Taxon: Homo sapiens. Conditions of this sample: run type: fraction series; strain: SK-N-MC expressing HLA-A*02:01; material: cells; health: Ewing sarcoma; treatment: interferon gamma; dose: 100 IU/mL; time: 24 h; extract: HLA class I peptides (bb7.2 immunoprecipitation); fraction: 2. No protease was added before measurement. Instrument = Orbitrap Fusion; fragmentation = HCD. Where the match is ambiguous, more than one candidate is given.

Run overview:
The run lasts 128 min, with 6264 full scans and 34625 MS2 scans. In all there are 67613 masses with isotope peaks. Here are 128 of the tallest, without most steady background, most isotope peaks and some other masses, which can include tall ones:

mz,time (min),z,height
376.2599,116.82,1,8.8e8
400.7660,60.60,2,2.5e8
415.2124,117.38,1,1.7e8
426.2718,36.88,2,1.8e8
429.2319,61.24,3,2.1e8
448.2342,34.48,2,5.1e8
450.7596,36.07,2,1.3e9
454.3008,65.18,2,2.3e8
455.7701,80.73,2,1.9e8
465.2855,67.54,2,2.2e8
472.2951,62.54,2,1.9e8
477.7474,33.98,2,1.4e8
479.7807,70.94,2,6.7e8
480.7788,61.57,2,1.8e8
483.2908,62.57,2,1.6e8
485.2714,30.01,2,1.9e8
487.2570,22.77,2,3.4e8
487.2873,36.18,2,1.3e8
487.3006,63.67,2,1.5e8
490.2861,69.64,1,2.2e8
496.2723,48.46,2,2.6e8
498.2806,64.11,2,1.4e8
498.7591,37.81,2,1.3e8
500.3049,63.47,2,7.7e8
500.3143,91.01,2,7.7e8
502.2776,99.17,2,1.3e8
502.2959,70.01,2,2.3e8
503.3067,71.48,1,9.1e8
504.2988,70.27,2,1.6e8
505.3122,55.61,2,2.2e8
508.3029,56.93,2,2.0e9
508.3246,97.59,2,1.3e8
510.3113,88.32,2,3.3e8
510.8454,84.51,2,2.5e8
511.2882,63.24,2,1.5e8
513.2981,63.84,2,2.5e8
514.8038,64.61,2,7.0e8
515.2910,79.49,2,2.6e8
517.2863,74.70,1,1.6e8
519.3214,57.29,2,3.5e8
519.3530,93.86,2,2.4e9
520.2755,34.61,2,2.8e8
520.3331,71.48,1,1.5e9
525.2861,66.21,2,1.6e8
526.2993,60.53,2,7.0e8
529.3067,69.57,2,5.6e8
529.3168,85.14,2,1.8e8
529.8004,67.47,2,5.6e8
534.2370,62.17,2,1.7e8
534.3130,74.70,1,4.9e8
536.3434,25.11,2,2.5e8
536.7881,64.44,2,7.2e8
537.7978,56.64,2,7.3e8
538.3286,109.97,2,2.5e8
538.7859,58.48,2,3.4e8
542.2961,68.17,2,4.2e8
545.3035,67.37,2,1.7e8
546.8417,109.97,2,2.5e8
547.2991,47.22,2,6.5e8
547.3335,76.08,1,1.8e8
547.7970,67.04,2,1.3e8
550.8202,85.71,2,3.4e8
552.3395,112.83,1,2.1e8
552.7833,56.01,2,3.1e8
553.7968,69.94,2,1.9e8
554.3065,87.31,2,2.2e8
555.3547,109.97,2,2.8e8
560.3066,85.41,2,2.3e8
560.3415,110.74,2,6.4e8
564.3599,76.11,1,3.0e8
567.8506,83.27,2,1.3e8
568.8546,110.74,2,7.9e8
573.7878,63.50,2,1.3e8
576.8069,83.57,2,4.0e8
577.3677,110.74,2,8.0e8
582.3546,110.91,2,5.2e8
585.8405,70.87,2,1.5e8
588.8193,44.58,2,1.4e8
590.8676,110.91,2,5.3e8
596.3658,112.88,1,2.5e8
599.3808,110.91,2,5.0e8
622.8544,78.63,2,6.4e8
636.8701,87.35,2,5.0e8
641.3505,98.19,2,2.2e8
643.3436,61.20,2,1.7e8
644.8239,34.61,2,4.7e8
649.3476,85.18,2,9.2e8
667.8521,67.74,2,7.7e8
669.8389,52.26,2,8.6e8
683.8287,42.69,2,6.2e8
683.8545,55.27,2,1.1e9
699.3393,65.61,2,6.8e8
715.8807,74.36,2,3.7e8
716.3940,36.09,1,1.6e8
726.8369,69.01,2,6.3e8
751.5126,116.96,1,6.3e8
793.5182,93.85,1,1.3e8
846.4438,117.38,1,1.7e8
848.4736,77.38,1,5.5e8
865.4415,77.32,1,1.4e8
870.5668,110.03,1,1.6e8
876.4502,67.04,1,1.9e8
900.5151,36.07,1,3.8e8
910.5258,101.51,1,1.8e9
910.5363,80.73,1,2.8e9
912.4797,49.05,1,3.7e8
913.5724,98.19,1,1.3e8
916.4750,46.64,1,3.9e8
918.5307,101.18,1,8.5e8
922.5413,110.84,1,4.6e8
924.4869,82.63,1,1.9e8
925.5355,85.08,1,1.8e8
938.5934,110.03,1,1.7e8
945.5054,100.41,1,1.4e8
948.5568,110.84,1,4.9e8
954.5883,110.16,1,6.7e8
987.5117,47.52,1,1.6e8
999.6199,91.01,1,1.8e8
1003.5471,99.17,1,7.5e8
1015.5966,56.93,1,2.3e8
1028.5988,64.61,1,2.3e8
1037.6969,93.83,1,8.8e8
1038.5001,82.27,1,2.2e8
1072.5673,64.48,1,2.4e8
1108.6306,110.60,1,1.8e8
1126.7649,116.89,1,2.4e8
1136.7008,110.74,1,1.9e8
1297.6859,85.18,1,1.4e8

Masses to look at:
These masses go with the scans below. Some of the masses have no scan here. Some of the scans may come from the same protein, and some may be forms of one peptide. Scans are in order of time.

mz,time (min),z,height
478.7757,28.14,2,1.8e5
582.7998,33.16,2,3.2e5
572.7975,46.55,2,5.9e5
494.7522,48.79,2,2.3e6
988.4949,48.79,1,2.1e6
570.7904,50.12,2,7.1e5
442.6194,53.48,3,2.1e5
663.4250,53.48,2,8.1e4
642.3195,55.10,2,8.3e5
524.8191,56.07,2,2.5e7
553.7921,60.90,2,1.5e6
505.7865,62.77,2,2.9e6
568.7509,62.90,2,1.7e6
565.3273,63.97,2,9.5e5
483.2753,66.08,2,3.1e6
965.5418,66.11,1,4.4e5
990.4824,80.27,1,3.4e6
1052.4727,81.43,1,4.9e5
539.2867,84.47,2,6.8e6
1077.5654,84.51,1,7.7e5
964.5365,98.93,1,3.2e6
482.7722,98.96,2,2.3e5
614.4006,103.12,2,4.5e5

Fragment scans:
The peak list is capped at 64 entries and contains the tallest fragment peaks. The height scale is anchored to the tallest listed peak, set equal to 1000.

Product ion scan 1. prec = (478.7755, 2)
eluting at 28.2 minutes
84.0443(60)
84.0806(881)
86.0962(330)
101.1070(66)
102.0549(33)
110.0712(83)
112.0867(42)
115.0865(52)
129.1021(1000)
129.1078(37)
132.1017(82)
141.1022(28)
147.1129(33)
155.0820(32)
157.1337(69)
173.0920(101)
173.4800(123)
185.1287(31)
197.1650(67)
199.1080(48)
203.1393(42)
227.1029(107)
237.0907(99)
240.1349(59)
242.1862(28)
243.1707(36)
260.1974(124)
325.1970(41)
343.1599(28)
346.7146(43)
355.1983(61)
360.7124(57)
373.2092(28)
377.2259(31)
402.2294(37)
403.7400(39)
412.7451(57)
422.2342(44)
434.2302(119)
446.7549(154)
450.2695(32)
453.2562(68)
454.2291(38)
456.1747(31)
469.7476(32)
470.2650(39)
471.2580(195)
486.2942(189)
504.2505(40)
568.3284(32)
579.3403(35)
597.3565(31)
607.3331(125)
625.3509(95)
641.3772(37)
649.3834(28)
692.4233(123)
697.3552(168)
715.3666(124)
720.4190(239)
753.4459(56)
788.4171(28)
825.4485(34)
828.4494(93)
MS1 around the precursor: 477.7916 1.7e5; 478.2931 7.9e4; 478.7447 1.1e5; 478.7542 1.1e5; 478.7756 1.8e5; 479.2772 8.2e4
Sequence: KLGGDPEKI
Assignment confidence: very likely, 95%
From: Cytoplasmic aconitate hydratase (ACO1, P21399)
Identified fragments: 84.0806 = imm K-NH3, 86.0962 = imm L/I, 471.2580 = b(5), 486.2942 = y(4), 697.3552 = b(7), 715.3666 = y(7), 260.1974 = y(2), 828.4494 = y(8), 132.1017 = y(1), 101.1070 = a(1), 355.1983 = internal-PEK, 84.0443 = imm E-H2O, 470.2650 = parent-NH3++, 454.2291 = b(5)-NH3, 243.1707 = y(2)-NH3, 825.4485 = b(8), 102.0549 = imm E, 343.1599 = internal-LGGD, 242.1862 = b(2)

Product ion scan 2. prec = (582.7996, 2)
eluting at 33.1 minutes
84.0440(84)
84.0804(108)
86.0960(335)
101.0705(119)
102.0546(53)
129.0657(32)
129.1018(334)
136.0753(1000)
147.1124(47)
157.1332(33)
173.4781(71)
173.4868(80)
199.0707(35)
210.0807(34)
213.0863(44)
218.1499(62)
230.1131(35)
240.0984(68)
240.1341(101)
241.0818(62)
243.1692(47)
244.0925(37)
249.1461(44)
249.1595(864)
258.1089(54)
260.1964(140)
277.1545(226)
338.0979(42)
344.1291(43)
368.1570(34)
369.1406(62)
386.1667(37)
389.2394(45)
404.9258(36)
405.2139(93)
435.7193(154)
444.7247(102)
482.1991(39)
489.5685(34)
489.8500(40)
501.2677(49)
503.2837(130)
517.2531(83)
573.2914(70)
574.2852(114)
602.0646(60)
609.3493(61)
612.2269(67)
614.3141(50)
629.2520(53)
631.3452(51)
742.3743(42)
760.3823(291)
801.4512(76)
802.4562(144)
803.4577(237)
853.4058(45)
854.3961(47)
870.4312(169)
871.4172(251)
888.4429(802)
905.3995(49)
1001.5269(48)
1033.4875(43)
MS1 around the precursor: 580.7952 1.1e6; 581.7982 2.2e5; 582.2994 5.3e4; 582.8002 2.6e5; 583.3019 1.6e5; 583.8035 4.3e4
Sequence: YIQEQNEKI
Assignment confidence: near certain, 99%
From: Golgin subfamily A member 7 (GOLGA7, Q7Z5G4) (or a close relative)
Identified fragments: 136.0753 = imm Y, 249.1595 = a(2), 888.4429 = y(7), 86.0960 = imm L/I, 760.3823 = y(6), 871.4172 = y(7)-NH3, 277.1545 = b(2), 870.4312 = y(7)-H2O, 435.7193 = y(7)-H2O++, 260.1964 = y(2), 503.2837 = y(4), 101.0705 = imm Q, 574.2852 = parent-NH3++, 84.0804 = imm K-NH3, 444.7247 = y(7)++, 405.2139 = b(3), 84.0440 = imm E-H2O, 517.2531 = b(8)++, 240.0984 = internal-QE-H2O, 258.1089 = internal-QE, 102.0546 = imm E, 631.3452 = y(5), 614.3141 = y(5)-NH3, 905.3995 = b(7), 501.2677 = y(8)++, 1001.5269 = y(8), 243.1692 = y(2)-NH3, 389.2394 = y(3), 1033.4875 = b(8), 742.3743 = y(6)-H2O, 244.0925 = internal-NE, 386.1667 = internal-QEQ, 230.1131 = internal-QE-CO, 368.1570 = internal-QEQ-H2O

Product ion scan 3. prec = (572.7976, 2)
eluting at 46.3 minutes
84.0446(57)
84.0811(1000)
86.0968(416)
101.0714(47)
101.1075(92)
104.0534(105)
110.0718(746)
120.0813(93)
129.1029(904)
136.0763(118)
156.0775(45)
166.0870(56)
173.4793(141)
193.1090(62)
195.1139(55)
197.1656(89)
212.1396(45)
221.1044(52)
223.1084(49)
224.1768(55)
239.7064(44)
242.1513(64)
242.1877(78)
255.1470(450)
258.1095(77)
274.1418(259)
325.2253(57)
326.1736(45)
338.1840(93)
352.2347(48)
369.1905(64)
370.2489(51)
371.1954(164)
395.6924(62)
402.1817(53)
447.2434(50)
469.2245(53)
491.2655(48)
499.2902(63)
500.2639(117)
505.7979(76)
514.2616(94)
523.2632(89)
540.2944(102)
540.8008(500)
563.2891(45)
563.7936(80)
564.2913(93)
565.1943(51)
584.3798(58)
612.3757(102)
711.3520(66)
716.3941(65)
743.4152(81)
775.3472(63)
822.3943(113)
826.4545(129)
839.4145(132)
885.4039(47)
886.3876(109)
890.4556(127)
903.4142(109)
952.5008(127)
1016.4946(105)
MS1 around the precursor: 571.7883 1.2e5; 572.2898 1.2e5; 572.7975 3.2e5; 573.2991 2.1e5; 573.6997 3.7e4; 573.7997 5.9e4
Sequence: KLQEIMM(+15.99)HV
Assignment confidence: near certain, 98%
From: Tetraspanin-3 (TSPAN3, O60637)
Identified fragments: 84.0811 = imm K-NH3, 110.0718 = imm H, 540.8008 = parent-CH4SO++, 255.1470 = y(2), 86.0968 = imm L/I, 371.1954 = internal-LQE, 839.4145 = y(7)-CH4SO, 826.4545 = b(7)-CH4SO, 890.4556 = b(7), 952.5008 = y(8)-CH4SO, 903.4142 = y(7), 886.3876 = y(7)-NH3, 104.0534 = imm M, 1016.4946 = y(8), 612.3757 = b(5), 514.2616 = b(8)++, 564.2913 = parent-NH3++, 338.1840 = y(3)-CH4SO, 101.1075 = a(1), 743.4152 = b(6), 563.7936 = parent-H2O++, 242.1877 = b(2), 711.3520 = y(6)-CH4SO, 775.3472 = y(6), 499.2902 = b(4), 584.3798 = a(5), 84.0446 = imm E-H2O, 224.1768 = b(2)-H2O, 402.1817 = y(3), 469.2245 = y(4)-CH4SO, 370.2489 = b(3), 352.2347 = b(3)-H2O, 885.4039 = y(7)-H2O, 101.0714 = imm Q

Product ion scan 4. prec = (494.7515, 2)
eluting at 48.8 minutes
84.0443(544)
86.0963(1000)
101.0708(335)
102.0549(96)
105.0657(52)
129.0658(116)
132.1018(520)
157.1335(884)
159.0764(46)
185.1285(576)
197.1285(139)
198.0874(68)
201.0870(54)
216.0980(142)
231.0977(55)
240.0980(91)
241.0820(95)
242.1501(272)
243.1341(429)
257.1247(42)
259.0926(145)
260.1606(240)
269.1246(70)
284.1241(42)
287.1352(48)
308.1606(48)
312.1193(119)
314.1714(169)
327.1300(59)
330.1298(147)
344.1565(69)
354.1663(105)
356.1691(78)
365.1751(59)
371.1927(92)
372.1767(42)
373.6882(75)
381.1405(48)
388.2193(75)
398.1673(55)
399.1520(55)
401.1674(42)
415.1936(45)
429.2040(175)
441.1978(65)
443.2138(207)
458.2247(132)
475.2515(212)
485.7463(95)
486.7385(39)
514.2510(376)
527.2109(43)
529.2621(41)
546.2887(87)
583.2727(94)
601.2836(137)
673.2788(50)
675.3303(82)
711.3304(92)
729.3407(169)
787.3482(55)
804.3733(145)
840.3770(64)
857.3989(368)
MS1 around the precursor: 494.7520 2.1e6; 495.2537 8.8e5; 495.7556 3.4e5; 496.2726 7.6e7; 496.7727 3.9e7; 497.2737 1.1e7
Sequence: ALEEASQQL
Assignment confidence: near certain, 99%
From: Mitogen-activated protein kinase 6 (MAPK6, Q16659)
Identified fragments: 86.0963 = imm L/I, 157.1335 = a(2), 185.1285 = b(2), 84.0443 = imm E-H2O, 132.1018 = y(1), 243.1341 = y(2)-NH3, 514.2510 = b(5), 857.3989 = b(8), 101.0708 = imm Q, 242.1501 = y(2)-H2O, 260.1606 = y(2), 475.2515 = y(4), 443.2138 = b(4), 314.1714 = b(3), 729.3407 = b(7), 330.1298 = internal-EEA, 259.0926 = internal-EE, 804.3733 = y(7), 216.0980 = internal-SQ, 601.2836 = b(6), 458.2247 = y(4)-NH3, 312.1193 = internal-EEA-H2O, 354.1663 = internal-LEE-H2O, 102.0549 = imm E, 241.0820 = internal-EE-H2O, 485.7463 = parent-H2O++, 583.2727 = b(6)-H2O, 371.1927 = y(3)-NH3, 711.3304 = b(7)-H2O, 546.2887 = y(5), 675.3303 = y(6), 388.2193 = y(3), 269.1246 = internal-ASQ-H2O, 344.1565 = internal-SQQ, 198.0874 = internal-SQ-H2O, 840.3770 = b(8)-NH3, 787.3482 = y(7)-NH3, 231.0977 = internal-EE-CO, 201.0870 = internal-EA, 287.1352 = internal-ASQ, 159.0764 = internal-AS, 415.1936 = internal-ASQQ, 372.1767 = internal-LEE, 257.1247 = internal-QQ, 529.2621 = y(5)-NH3

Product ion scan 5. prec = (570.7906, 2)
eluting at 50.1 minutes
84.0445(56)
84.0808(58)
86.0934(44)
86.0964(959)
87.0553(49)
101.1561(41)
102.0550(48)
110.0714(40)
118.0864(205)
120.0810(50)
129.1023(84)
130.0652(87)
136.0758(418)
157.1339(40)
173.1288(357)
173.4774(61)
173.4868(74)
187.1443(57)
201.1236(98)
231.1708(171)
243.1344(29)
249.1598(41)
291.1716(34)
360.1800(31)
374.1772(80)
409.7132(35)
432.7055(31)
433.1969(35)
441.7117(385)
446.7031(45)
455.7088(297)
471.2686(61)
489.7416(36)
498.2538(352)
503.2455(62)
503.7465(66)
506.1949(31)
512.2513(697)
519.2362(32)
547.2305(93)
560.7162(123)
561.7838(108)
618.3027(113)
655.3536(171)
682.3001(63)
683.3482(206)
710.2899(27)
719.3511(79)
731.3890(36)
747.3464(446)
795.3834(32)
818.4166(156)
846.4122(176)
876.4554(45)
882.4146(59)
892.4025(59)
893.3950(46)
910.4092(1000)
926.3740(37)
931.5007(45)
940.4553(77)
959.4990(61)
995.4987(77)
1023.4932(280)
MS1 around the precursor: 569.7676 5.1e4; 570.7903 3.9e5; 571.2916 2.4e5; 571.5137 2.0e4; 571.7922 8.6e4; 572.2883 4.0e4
Sequence: SLNRM(+15.99)EYIV
Assignment confidence: near certain, 99%
From: Protein jagged-1 (JAG1, P78504)
Identified fragments: 910.4092 = b(7), 86.0964 = imm L/I, 512.2513 = b(8)++, 747.3464 = b(6), 136.0758 = imm Y, 173.1288 = a(2), 455.7088 = b(7)++, 1023.4932 = b(8), 683.3482 = b(6)-CH4SO, 118.0864 = y(1), 846.4122 = b(7)-CH4SO, 231.1708 = y(2), 618.3027 = b(5), 561.7838 = parent-H2O++, 201.1236 = b(2), 547.2305 = internal-NRM(+15.99)E, 374.1772 = b(6)++, 719.3511 = a(6), 995.4987 = a(8), 940.4553 = y(7), 503.7465 = b(8)-H2O++ 13C, 503.2455 = b(8)-H2O++, 959.4990 = b(8)-CH4SO, 471.2686 = b(4), 892.4025 = b(7)-H2O, 882.4146 = a(7), 84.0445 = imm E-H2O, 87.0553 = imm N, 102.0550 = imm E, 876.4554 = y(7)-CH4SO, 446.7031 = b(7)-H2O++

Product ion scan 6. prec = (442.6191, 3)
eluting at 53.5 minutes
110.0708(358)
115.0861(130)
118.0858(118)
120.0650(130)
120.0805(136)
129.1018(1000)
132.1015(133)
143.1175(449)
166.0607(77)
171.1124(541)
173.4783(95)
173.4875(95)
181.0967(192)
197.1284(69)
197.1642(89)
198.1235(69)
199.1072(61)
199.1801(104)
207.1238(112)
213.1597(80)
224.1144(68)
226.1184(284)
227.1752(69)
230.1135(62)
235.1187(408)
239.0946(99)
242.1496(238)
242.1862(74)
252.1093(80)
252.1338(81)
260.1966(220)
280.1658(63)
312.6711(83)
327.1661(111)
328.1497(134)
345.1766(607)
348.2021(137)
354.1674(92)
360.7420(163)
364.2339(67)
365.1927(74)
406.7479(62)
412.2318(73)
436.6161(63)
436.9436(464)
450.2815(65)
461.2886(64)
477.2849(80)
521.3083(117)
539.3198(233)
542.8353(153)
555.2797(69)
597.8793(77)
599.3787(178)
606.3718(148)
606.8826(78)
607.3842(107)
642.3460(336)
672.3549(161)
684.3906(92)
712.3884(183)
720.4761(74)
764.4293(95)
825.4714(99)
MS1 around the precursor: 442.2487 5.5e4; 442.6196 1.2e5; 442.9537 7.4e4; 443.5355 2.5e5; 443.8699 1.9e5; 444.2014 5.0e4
Sequence: KLLNHPHIIKL
Assignment confidence: near certain, 99%
From: Serine/threonine-protein kinase SIK1 (SIK1, P57059)
Identified fragments: 436.9436 = parent-NH3+++, 110.0708 = imm H, 260.1966 = y(2), 599.3787 = y(10)++, 360.7420 = y(6)++, 542.8353 = y(9)++, 606.3718 = b(5), 348.2021 = internal-PHI, 132.1015 = y(1), 477.2849 = b(8)++, 597.8793 = b(10)++, 365.1927 = internal-LNH, 242.1862 = b(2), 720.4761 = y(6), 412.2318 = b(7)-NH3++, 364.2339 = internal-HII, 461.2886 = internal-PHII, 436.6161 = parent-H2O+++
Probably co-isolated: GLAPTVPQT (2+, m/z 442.25): 120.0650 = y(1), 171.1124 = b(2), 242.1496 = b(3), 345.1766 = y(3), 539.3198 = b(6), 642.3460 = y(6), 764.4293 = b(8)

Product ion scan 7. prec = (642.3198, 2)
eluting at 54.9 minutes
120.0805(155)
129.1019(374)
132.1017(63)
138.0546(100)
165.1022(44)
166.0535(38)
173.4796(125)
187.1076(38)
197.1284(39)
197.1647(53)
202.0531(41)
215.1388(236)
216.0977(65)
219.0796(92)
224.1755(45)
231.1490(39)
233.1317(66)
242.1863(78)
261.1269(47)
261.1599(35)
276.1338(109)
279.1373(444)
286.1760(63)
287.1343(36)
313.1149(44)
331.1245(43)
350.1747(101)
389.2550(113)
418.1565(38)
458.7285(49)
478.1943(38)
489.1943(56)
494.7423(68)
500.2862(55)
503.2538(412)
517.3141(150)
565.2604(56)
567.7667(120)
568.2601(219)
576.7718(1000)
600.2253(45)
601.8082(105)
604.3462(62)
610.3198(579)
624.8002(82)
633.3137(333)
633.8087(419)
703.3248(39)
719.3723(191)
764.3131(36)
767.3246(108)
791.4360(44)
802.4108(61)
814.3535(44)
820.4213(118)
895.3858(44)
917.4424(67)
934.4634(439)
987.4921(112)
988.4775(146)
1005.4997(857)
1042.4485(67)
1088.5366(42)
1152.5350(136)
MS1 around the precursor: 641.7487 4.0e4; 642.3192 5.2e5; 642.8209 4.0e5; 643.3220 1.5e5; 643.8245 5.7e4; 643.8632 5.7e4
Sequence: KLFQSDTNAM(+15.99)L
Assignment confidence: near certain, 99%
From: YEATS domain-containing protein 4 (YEATS4, O95619)
Identified fragments: 576.7718 = b(10)++, 1005.4997 = b(9), 610.3198 = parent-CH4SO++, 279.1373 = y(2), 934.4634 = b(8), 633.8087 = parent-NH3++, 503.2538 = b(9)++, 633.3137 = parent-H2O++, 215.1388 = y(2)-CH4SO, 568.2601 = b(10)-NH3++, 719.3723 = b(6), 120.0805 = imm F, 517.3141 = b(4), 988.4775 = b(9)-NH3, 1152.5350 = b(10), 567.7667 = b(10)-H2O++, 820.4213 = b(7), 389.2550 = b(3), 987.4921 = b(9)-H2O, 276.1338 = internal-FQ, 767.3246 = y(7), 350.1747 = y(3), 219.0796 = internal-AM(+15.99), 242.1863 = b(2), 494.7423 = b(9)-NH3++, 1042.4485 = y(9), 917.4424 = b(8)-NH3, 216.0977 = internal-QS, 286.1760 = y(3)-CH4SO, 132.1017 = y(1), 604.3462 = b(5), 802.4108 = b(7)-H2O, 565.2604 = y(5), 500.2862 = b(4)-NH3, 458.7285 = b(8)-H2O++, 261.1269 = y(2)-H2O, 224.1755 = b(2)-H2O, 895.3858 = y(8), 313.1149 = internal-QSD-H2O, 331.1245 = internal-QSD, 1088.5366 = b(10)-CH4SO, 703.3248 = y(7)-CH4SO, 418.1565 = internal-SDTN, 478.1943 = internal-FQSD, 287.1343 = internal-TNA, 261.1599 = internal-LF

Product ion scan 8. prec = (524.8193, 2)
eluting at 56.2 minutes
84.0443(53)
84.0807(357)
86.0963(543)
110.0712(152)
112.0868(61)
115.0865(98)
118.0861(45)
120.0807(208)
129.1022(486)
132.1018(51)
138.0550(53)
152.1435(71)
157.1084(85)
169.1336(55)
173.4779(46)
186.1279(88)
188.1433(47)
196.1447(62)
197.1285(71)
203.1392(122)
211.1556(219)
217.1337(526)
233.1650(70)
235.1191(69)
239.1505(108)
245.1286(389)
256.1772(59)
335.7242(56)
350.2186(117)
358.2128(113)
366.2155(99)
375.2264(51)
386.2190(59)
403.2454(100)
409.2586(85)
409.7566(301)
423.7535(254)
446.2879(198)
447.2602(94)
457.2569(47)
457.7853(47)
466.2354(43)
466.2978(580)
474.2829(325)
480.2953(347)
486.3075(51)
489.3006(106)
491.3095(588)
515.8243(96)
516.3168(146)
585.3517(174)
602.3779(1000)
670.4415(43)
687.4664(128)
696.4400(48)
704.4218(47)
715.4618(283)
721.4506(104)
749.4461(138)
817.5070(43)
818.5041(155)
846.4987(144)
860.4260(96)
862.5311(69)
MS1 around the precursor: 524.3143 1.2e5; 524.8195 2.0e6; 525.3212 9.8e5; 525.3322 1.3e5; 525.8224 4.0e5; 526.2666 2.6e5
Sequence: RVFAKPFLA
Assignment confidence: near certain, 99%
From: DDB1- and CUL4-associated factor 13 (DCAF13, Q9NV06)
Identified fragments: 602.3779 = b(5), 86.0963 = imm L/I, 84.0807 = imm K-NH3, 480.2953 = b(8)++, 474.2829 = b(4), 423.7535 = b(7)++, 120.0807 = imm F, 446.2879 = a(4), 585.3517 = b(5)-NH3, 818.5041 = a(7), 846.4987 = b(7), 203.1392 = y(2), 350.2186 = b(6)++, 358.2128 = internal-PFL, 239.1505 = b(2)-NH3, 403.2454 = b(3), 447.2602 = y(4), 112.0868 = imm R-NH3, 256.1772 = b(2), 386.2190 = b(3)-NH3, 486.3075 = internal-KPFL, 457.2569 = b(4)-NH3

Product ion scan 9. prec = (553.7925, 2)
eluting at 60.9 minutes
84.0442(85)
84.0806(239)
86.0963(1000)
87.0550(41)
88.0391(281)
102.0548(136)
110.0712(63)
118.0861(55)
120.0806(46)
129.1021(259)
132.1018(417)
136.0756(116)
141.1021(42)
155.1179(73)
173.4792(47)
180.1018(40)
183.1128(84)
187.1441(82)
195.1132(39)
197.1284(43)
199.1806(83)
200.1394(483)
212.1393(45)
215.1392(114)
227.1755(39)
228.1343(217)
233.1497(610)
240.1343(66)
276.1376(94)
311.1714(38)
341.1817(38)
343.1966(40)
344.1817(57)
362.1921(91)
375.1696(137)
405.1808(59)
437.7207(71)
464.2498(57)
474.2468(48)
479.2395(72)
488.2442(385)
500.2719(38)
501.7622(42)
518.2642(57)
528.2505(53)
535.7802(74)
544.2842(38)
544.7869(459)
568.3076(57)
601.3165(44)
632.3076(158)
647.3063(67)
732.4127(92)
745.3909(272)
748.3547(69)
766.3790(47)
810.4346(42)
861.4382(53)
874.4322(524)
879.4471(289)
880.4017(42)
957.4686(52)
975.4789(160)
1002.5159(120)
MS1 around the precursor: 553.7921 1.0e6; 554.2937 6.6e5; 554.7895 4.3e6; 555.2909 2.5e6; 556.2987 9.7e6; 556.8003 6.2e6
Sequence: NLM(+15.99)KEIETL
Assignment confidence: very likely, 95%
From: Prolyl 3-hydroxylase 1 (P3H1, Q32P28)
Identified fragments: 86.0963 = imm L/I, 233.1497 = y(2), 874.4322 = b(7), 200.1394 = a(2), 544.7869 = parent-H2O++, 132.1018 = y(1), 488.2442 = b(8)++, 879.4471 = y(7), 745.3909 = b(6), 84.0806 = imm K-NH3, 228.1343 = b(2), 975.4789 = b(8), 632.3076 = b(5), 375.1696 = b(3), 102.0548 = imm E, 215.1392 = y(2)-H2O, 276.1376 = internal-M(+15.99)K, 732.4127 = y(6), 362.1921 = y(3), 84.0442 = imm E-H2O, 479.2395 = b(8)-H2O++, 437.7207 = b(7)++, 405.1808 = internal-M(+15.99)KE, 518.2642 = internal-LM(+15.99)KE, 568.3076 = b(5)-CH4SO, 344.1817 = y(3)-H2O, 861.4382 = y(7)-H2O, 957.4686 = b(8)-H2O, 810.4346 = b(7)-CH4SO, 87.0550 = a(1), 311.1714 = b(3)-CH4SO, 500.2719 = internal-KEIE

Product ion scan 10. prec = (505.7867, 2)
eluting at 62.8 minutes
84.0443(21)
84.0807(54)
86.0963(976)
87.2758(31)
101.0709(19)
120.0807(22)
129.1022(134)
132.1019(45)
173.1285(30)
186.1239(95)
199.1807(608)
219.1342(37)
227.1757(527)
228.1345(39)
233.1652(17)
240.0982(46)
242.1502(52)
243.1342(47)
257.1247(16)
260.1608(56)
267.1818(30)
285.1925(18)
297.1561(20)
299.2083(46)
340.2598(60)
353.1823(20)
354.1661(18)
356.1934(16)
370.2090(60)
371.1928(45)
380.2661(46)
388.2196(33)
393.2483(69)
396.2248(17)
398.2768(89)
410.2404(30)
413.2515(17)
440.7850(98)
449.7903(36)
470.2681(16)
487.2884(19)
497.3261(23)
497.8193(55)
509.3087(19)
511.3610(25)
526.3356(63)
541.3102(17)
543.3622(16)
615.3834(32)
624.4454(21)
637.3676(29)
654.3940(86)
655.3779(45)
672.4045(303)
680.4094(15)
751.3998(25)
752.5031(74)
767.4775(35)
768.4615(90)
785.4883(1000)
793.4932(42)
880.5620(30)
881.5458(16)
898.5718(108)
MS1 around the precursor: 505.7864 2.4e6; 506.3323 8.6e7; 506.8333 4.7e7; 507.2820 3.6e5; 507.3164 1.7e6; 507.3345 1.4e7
Sequence: QLGPQVQQI
Assignment confidence: very likely, 95%
From: General vesicular transport factor p115 (USO1, O60763)
Identified fragments: 86.0963 = imm L/I, 370.2090 = y(3)-H2O, 260.1608 = y(2), 242.1502 = b(2), 243.1342 = y(2)-NH3, 132.1019 = y(1), 371.1928 = y(3)-NH3, 388.2196 = y(3), 84.0443 = imm Q-NH3, 101.0709 = a(1), 487.2884 = y(4), 396.2248 = b(4), 356.1934 = internal-QVQ

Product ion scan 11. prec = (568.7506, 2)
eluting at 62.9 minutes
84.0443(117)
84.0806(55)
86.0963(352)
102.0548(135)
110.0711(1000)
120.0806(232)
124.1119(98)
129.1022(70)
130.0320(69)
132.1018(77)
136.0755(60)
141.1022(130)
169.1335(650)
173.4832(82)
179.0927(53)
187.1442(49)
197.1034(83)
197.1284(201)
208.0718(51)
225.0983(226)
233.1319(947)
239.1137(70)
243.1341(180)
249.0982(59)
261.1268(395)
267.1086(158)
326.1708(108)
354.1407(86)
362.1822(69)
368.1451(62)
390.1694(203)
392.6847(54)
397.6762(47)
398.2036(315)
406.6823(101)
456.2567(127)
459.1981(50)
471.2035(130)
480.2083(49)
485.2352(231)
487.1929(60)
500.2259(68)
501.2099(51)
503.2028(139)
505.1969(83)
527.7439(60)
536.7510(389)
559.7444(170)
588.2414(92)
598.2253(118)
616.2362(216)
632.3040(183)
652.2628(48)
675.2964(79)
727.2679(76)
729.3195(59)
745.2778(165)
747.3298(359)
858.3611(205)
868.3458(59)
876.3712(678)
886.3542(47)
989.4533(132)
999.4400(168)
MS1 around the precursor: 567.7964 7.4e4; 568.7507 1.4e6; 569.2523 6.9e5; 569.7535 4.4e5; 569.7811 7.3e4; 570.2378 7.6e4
Sequence: M(+15.99)LEDFSHEL
Assignment confidence: near certain, 99%
From: Syntaxin-6 (STX6, O43752)
Identified fragments: 110.0711 = imm H, 233.1319 = a(2), 261.1268 = b(2), 536.7510 = parent-CH4SO++, 747.3298 = y(6), 86.0963 = imm L/I, 398.2036 = y(3), 120.0806 = imm F, 485.2352 = y(4), 225.0983 = internal-SH, 390.1694 = b(3), 197.1284 = b(2)-CH4SO, 632.3040 = y(5), 243.1341 = y(2)-H2O, 559.7444 = parent-H2O++, 267.1086 = internal-HE, 503.2028 = b(8)++, 102.0548 = imm E, 989.4533 = y(8), 84.0443 = imm E-H2O, 326.1708 = b(3)-CH4SO, 354.1407 = internal-SHE, 505.1969 = b(4), 197.1034 = internal-SH-CO, 675.2964 = b(6)-CH4SO, 132.1018 = y(1), 239.1137 = internal-HE-CO, 487.1929 = internal-DFSH, 729.3195 = y(6)-H2O, 249.0982 = internal-HE-H2O, 501.2099 = internal-FSHE, 652.2628 = b(5)

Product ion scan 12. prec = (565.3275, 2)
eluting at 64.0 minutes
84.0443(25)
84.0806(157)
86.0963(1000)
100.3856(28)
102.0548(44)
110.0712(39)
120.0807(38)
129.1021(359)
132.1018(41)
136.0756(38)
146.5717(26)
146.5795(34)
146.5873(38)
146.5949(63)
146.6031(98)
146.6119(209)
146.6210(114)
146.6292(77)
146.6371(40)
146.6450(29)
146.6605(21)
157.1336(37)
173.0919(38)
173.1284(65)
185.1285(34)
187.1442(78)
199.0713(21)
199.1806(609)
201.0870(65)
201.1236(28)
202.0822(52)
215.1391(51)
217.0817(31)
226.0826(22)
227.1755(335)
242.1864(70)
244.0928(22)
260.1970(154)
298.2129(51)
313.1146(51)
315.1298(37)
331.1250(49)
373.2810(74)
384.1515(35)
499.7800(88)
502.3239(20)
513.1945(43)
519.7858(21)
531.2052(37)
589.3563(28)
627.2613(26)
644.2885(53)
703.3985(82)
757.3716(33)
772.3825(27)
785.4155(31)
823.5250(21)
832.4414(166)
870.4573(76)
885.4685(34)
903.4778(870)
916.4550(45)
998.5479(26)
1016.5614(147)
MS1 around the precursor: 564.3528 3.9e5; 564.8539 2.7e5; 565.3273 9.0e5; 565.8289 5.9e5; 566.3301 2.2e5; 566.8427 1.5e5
Sequence: LLAENSELKL
Assignment confidence: near certain, 99%
From: Cyclic AMP-dependent transcription factor ATF-6 beta (ATF6B, Q99941)
Identified fragments: 86.0963 = imm L/I, 903.4778 = y(8), 199.1806 = a(2), 227.1755 = b(2), 832.4414 = y(7), 84.0806 = imm K-NH3, 260.1970 = y(2), 1016.5614 = y(9), 499.7800 = b(9)++, 703.3985 = y(6), 870.4573 = b(8), 373.2810 = y(3), 242.1864 = y(2)-H2O, 201.0870 = internal-AE, 202.0822 = internal-NS, 298.2129 = b(3), 313.1146 = internal-ENS-H2O, 331.1250 = internal-ENS, 102.0548 = imm E, 132.1018 = y(1), 173.0919 = internal-AE-CO, 157.1336 = internal-LA-CO, 315.1298 = internal-AEN, 885.4685 = y(8)-H2O, 185.1285 = internal-LA, 757.3716 = b(7), 217.0817 = internal-SE, 589.3563 = y(5), 998.5479 = b(9), 84.0443 = imm E-H2O, 226.0826 = internal-EN-H2O, 244.0928 = internal-EN, 199.0713 = internal-SE-H2O, 502.3239 = y(4)

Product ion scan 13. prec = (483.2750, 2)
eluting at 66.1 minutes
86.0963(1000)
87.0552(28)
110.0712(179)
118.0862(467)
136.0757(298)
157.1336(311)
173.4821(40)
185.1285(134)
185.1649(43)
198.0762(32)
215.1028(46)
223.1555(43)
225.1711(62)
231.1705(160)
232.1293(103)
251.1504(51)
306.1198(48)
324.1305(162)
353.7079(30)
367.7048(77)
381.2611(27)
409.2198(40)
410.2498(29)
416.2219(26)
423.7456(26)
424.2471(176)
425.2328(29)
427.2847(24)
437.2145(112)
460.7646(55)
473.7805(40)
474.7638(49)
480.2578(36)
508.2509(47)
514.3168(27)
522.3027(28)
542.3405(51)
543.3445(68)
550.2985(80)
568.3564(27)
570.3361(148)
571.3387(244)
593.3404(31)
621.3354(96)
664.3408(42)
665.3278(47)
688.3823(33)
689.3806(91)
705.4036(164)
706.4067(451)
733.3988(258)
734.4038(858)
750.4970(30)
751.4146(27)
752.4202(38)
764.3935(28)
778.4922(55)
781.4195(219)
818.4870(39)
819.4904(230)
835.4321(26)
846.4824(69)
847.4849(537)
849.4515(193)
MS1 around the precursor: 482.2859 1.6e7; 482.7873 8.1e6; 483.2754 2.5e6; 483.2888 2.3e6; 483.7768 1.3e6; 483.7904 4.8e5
Sequence: ALGEHLLNV
Assignment confidence: near certain, 98%
From: Bromodomain adjacent to zinc finger domain protein 2B (BAZ2B, Q9UIF8)
Identified fragments: 86.0963 = imm L/I, 118.0862 = y(1), 157.1336 = a(2), 781.4195 = y(7), 110.0712 = imm H, 324.1305 = internal-GEH, 185.1285 = b(2), 437.2145 = internal-LGEH, 232.1293 = y(2), 621.3354 = b(6), 474.7638 = parent-NH3++, 306.1198 = internal-GEH-H2O, 508.2509 = b(5), 215.1028 = y(2)-NH3, 480.2578 = a(5), 593.3404 = a(6), 87.0552 = imm N, 764.3935 = y(7)-NH3, 416.2219 = b(8)-NH3++

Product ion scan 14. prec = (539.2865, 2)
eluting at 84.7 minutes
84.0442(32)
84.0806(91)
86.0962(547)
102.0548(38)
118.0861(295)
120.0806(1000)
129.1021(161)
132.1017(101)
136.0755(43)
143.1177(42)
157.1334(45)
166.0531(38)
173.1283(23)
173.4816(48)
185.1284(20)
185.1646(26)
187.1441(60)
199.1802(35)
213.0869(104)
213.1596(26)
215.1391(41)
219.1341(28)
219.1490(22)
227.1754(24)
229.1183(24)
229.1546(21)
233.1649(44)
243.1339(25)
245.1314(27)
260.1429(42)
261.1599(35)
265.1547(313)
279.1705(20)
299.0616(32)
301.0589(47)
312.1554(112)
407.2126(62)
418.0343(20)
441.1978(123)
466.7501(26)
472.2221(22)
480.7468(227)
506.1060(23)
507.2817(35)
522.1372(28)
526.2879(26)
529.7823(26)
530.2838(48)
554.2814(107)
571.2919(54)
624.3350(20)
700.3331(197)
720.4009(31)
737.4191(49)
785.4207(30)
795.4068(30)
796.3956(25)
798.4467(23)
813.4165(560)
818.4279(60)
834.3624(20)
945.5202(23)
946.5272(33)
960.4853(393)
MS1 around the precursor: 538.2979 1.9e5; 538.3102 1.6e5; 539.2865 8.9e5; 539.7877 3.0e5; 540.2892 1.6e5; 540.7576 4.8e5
Sequence: KMPDVELFV
Assignment confidence: near certain, 99%
From: Protein O-glucosyltransferase 2 (POGLUT2, Q6UW63)
Identified fragments: 120.0806 = imm F, 813.4165 = b(7), 86.0962 = imm L/I, 960.4853 = b(8), 265.1547 = y(2), 118.0861 = y(1), 480.7468 = b(8)++, 700.3331 = b(6), 441.1978 = internal-PDVE, 312.1554 = internal-PDV, 554.2814 = internal-PDVEL, 213.0869 = internal-PD, 84.0806 = imm K-NH3, 407.2126 = b(7)++, 818.4279 = y(7), 571.2919 = b(5), 530.2838 = parent-H2O++, 233.1649 = internal-LF-CO, 260.1429 = b(2), 215.1391 = internal-EL-CO, 102.0548 = imm E, 261.1599 = internal-LF, 507.2817 = y(4), 84.0442 = imm E-H2O, 785.4207 = a(7), 795.4068 = b(7)-H2O, 243.1339 = internal-EL, 796.3956 = b(7)-NH3, 229.1183 = internal-VE, 472.2221 = b(4)

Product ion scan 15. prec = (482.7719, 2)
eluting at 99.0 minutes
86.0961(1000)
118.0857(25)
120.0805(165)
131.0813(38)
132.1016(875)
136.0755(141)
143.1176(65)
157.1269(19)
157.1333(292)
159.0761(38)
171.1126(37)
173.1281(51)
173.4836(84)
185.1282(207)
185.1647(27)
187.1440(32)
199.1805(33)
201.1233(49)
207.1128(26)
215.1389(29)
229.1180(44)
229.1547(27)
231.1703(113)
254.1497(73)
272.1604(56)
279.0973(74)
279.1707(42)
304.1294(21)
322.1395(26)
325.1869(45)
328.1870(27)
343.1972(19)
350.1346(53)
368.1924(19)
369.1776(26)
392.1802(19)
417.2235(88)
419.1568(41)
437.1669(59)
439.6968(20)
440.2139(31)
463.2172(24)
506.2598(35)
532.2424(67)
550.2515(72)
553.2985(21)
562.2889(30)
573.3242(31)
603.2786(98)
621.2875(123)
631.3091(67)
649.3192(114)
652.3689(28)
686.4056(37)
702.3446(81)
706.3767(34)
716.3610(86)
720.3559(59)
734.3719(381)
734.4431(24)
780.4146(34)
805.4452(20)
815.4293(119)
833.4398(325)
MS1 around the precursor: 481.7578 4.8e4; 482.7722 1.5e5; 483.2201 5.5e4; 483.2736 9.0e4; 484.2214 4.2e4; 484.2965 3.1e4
Sequence: ALSAYDLVL
Assignment confidence: near certain, 99%
From: Guanine nucleotide-binding protein G(i) subunit alpha-2 (GNAI2, P04899)
Identified fragments: 86.0961 = imm L/I, 132.1016 = y(1), 734.3719 = b(7), 833.4398 = b(8), 157.1333 = a(2), 185.1282 = b(2), 136.0755 = imm Y, 621.2875 = b(6), 815.4293 = b(8)-H2O, 231.1703 = y(2), 603.2786 = b(6)-H2O, 716.3610 = b(7)-H2O, 279.0973 = internal-YD, 254.1497 = b(3)-H2O, 437.1669 = internal-SAYD, 272.1604 = b(3), 350.1346 = internal-AYD, 173.1281 = internal-LS-CO, 201.1233 = internal-LS, 325.1869 = b(4)-H2O, 229.1180 = internal-DL, 159.0761 = internal-SA, 131.0813 = internal-SA-CO, 506.2598 = b(5), 780.4146 = y(7), 706.3767 = a(7), 328.1870 = internal-DLV, 322.1395 = internal-SAY, 463.2172 = internal-AYDL, 304.1294 = internal-SAY-H2O, 805.4452 = a(8), 392.1802 = internal-YDL, 343.1972 = b(4)

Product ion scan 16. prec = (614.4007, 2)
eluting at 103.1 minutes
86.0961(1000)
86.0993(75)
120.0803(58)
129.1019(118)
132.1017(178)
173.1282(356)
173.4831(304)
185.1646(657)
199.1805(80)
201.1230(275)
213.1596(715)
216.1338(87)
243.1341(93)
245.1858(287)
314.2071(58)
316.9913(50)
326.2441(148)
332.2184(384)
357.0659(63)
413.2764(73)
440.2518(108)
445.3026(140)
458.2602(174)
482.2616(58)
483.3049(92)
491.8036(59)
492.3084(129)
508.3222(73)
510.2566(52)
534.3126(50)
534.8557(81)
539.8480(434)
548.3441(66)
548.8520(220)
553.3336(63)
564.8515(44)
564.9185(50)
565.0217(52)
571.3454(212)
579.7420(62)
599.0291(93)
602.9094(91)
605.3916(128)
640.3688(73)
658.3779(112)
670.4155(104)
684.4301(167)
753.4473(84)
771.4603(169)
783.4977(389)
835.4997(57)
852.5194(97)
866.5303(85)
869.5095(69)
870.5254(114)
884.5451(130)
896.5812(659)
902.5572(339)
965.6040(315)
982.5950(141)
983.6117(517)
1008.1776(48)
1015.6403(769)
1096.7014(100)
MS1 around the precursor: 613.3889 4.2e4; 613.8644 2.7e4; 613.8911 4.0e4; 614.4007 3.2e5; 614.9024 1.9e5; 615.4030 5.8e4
Sequence: VLISKELISLL
Assignment confidence: near certain, 99%
From: Sperm-associated antigen 5 (SPAG5, Q96R06)
Identified fragments: 86.0961 = imm L/I, 1015.6403 = y(9), 213.1596 = b(2), 896.5812 = b(8), 185.1646 = a(2), 983.6117 = b(9), 539.8480 = b(10)-H2O++, 783.4977 = b(7), 332.2184 = y(3), 173.1282 = internal-IS-CO, 902.5572 = y(8), 965.6040 = b(9)-H2O, 245.1858 = y(2), 201.1230 = internal-IS, 548.8520 = b(10)++, 132.1017 = y(1), 458.2602 = internal-ISKE, 326.2441 = b(3), 445.3026 = y(4), 884.5451 = y(8)-H2O, 492.3084 = b(9)++, 605.3916 = parent-H2O++, 670.4155 = b(6), 1096.7014 = b(10), 243.1341 = internal-EL, 483.3049 = b(9)-H2O++, 216.1338 = internal-SK, 413.2764 = b(4), 508.3222 = y(9)++, 314.2071 = y(3)-H2O

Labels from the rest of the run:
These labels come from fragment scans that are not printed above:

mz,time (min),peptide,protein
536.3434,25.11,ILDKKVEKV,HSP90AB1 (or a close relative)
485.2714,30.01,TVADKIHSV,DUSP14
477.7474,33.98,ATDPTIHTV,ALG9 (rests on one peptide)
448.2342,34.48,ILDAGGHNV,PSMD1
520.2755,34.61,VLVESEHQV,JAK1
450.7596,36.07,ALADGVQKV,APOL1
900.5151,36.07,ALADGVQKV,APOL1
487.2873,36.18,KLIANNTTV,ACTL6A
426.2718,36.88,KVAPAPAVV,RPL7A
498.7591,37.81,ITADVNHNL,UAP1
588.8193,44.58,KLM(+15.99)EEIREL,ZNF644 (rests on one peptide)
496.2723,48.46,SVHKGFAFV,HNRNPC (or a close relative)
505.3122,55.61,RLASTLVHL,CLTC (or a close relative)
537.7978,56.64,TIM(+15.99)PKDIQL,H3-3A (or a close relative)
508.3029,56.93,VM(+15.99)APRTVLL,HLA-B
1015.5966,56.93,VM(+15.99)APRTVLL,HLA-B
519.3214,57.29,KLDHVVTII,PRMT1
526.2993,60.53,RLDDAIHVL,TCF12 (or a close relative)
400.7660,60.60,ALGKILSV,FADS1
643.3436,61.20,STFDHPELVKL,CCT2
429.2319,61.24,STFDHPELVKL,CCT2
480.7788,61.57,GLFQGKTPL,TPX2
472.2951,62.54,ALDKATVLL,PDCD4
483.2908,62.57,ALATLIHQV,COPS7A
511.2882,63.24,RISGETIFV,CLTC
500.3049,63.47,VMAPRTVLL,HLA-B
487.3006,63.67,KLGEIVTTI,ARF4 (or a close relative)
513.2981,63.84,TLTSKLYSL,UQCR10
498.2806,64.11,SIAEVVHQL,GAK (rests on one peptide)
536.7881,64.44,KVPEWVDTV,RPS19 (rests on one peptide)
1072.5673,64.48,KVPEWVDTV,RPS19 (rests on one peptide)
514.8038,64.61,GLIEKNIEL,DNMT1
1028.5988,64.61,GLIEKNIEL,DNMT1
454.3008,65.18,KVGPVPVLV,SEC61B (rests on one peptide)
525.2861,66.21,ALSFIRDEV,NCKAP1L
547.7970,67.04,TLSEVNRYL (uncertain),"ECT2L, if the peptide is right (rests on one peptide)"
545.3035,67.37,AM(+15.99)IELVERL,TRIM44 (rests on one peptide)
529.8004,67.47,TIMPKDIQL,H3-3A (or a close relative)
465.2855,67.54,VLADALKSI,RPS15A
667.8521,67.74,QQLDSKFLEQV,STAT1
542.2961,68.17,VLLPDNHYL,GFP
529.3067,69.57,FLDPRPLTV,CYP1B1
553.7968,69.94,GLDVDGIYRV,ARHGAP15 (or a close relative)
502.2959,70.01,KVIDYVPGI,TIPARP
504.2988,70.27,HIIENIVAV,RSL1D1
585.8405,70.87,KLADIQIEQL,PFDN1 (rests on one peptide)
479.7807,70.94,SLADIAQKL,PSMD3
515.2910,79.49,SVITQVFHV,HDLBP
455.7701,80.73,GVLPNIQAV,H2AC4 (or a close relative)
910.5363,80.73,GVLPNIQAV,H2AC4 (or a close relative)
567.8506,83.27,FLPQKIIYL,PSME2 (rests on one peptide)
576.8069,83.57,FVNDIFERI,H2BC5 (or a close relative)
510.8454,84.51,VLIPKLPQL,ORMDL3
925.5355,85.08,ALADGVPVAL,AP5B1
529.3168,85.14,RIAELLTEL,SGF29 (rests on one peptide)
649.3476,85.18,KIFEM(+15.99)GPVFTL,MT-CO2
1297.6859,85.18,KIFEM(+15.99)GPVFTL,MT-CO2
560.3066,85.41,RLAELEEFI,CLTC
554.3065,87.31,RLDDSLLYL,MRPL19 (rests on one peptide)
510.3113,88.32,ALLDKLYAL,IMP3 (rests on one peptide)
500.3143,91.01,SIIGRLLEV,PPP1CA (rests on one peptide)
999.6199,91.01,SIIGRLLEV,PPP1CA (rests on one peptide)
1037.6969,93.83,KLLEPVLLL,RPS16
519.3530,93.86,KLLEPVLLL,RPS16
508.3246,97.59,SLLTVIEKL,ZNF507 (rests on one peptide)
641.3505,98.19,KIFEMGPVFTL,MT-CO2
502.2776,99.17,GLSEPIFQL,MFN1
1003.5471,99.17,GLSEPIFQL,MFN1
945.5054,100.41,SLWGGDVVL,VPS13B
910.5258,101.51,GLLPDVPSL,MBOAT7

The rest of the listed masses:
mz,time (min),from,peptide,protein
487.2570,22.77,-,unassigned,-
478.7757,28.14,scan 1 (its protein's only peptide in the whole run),KLGGDPEKI,ACO1 (rests on one peptide)
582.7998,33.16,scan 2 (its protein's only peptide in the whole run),YIQEQNEKI,GOLGA7 (or a close relative) (rests on one peptide)
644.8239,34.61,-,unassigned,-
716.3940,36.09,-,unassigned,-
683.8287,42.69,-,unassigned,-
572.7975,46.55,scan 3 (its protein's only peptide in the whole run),KLQEIMM(+15.99)HV,TSPAN3 (rests on one peptide)
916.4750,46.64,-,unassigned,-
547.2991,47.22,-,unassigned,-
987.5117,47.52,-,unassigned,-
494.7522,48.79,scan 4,ALEEASQQL,MAPK6
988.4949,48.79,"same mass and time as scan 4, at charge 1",ALEEASQQL,MAPK6
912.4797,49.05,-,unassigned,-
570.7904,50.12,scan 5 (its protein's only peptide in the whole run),SLNRM(+15.99)EYIV,JAG1 (rests on one peptide)
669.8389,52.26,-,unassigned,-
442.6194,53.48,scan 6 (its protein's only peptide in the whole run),KLLNHPHIIKL,SIK1 (rests on one peptide)
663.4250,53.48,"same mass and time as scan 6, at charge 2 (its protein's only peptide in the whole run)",KLLNHPHIIKL,SIK1 (rests on one peptide)
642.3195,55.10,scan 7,KLFQSDTNAM(+15.99)L,YEATS4
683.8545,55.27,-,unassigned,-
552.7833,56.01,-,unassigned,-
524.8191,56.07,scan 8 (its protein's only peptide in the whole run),RVFAKPFLA,DCAF13 (rests on one peptide)
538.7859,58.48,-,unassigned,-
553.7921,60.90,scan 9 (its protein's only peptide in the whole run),NLM(+15.99)KEIETL,P3H1 (rests on one peptide)
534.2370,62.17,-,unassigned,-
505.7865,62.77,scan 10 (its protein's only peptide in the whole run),QLGPQVQQI,USO1 (rests on one peptide)
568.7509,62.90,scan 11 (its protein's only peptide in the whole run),M(+15.99)LEDFSHEL,STX6 (rests on one peptide)
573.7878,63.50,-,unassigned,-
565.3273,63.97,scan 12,LLAENSELKL,ATF6B
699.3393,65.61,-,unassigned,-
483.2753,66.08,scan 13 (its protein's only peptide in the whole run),ALGEHLLNV,BAZ2B (rests on one peptide)
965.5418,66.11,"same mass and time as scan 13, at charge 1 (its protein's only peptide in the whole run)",ALGEHLLNV,BAZ2B (rests on one peptide)
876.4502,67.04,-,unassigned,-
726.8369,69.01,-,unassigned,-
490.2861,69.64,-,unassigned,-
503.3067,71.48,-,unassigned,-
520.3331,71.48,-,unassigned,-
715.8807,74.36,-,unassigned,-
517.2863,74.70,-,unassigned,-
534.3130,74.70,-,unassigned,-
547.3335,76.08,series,"probably a PEG-type polymer or detergent, one of a series 44.026 Da apart in neutral mass",-
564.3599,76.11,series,"probably a PEG-type polymer or detergent, one of a series 44.026 Da apart in neutral mass",-
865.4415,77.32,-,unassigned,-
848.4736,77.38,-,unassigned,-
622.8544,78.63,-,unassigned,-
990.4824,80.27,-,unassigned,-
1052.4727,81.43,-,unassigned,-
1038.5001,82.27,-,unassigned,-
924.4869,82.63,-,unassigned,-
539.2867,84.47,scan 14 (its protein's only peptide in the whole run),KMPDVELFV,POGLUT2 (rests on one peptide)
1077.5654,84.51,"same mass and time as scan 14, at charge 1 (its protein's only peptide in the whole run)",KMPDVELFV,POGLUT2 (rests on one peptide)
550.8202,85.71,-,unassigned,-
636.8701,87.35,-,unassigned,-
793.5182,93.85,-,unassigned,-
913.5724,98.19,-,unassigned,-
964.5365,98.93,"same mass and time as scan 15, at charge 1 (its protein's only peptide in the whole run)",ALSAYDLVL,GNAI2 (rests on one peptide)
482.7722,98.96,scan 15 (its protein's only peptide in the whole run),ALSAYDLVL,GNAI2 (rests on one peptide)
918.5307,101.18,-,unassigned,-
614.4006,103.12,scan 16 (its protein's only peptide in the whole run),VLISKELISLL,SPAG5 (rests on one peptide)
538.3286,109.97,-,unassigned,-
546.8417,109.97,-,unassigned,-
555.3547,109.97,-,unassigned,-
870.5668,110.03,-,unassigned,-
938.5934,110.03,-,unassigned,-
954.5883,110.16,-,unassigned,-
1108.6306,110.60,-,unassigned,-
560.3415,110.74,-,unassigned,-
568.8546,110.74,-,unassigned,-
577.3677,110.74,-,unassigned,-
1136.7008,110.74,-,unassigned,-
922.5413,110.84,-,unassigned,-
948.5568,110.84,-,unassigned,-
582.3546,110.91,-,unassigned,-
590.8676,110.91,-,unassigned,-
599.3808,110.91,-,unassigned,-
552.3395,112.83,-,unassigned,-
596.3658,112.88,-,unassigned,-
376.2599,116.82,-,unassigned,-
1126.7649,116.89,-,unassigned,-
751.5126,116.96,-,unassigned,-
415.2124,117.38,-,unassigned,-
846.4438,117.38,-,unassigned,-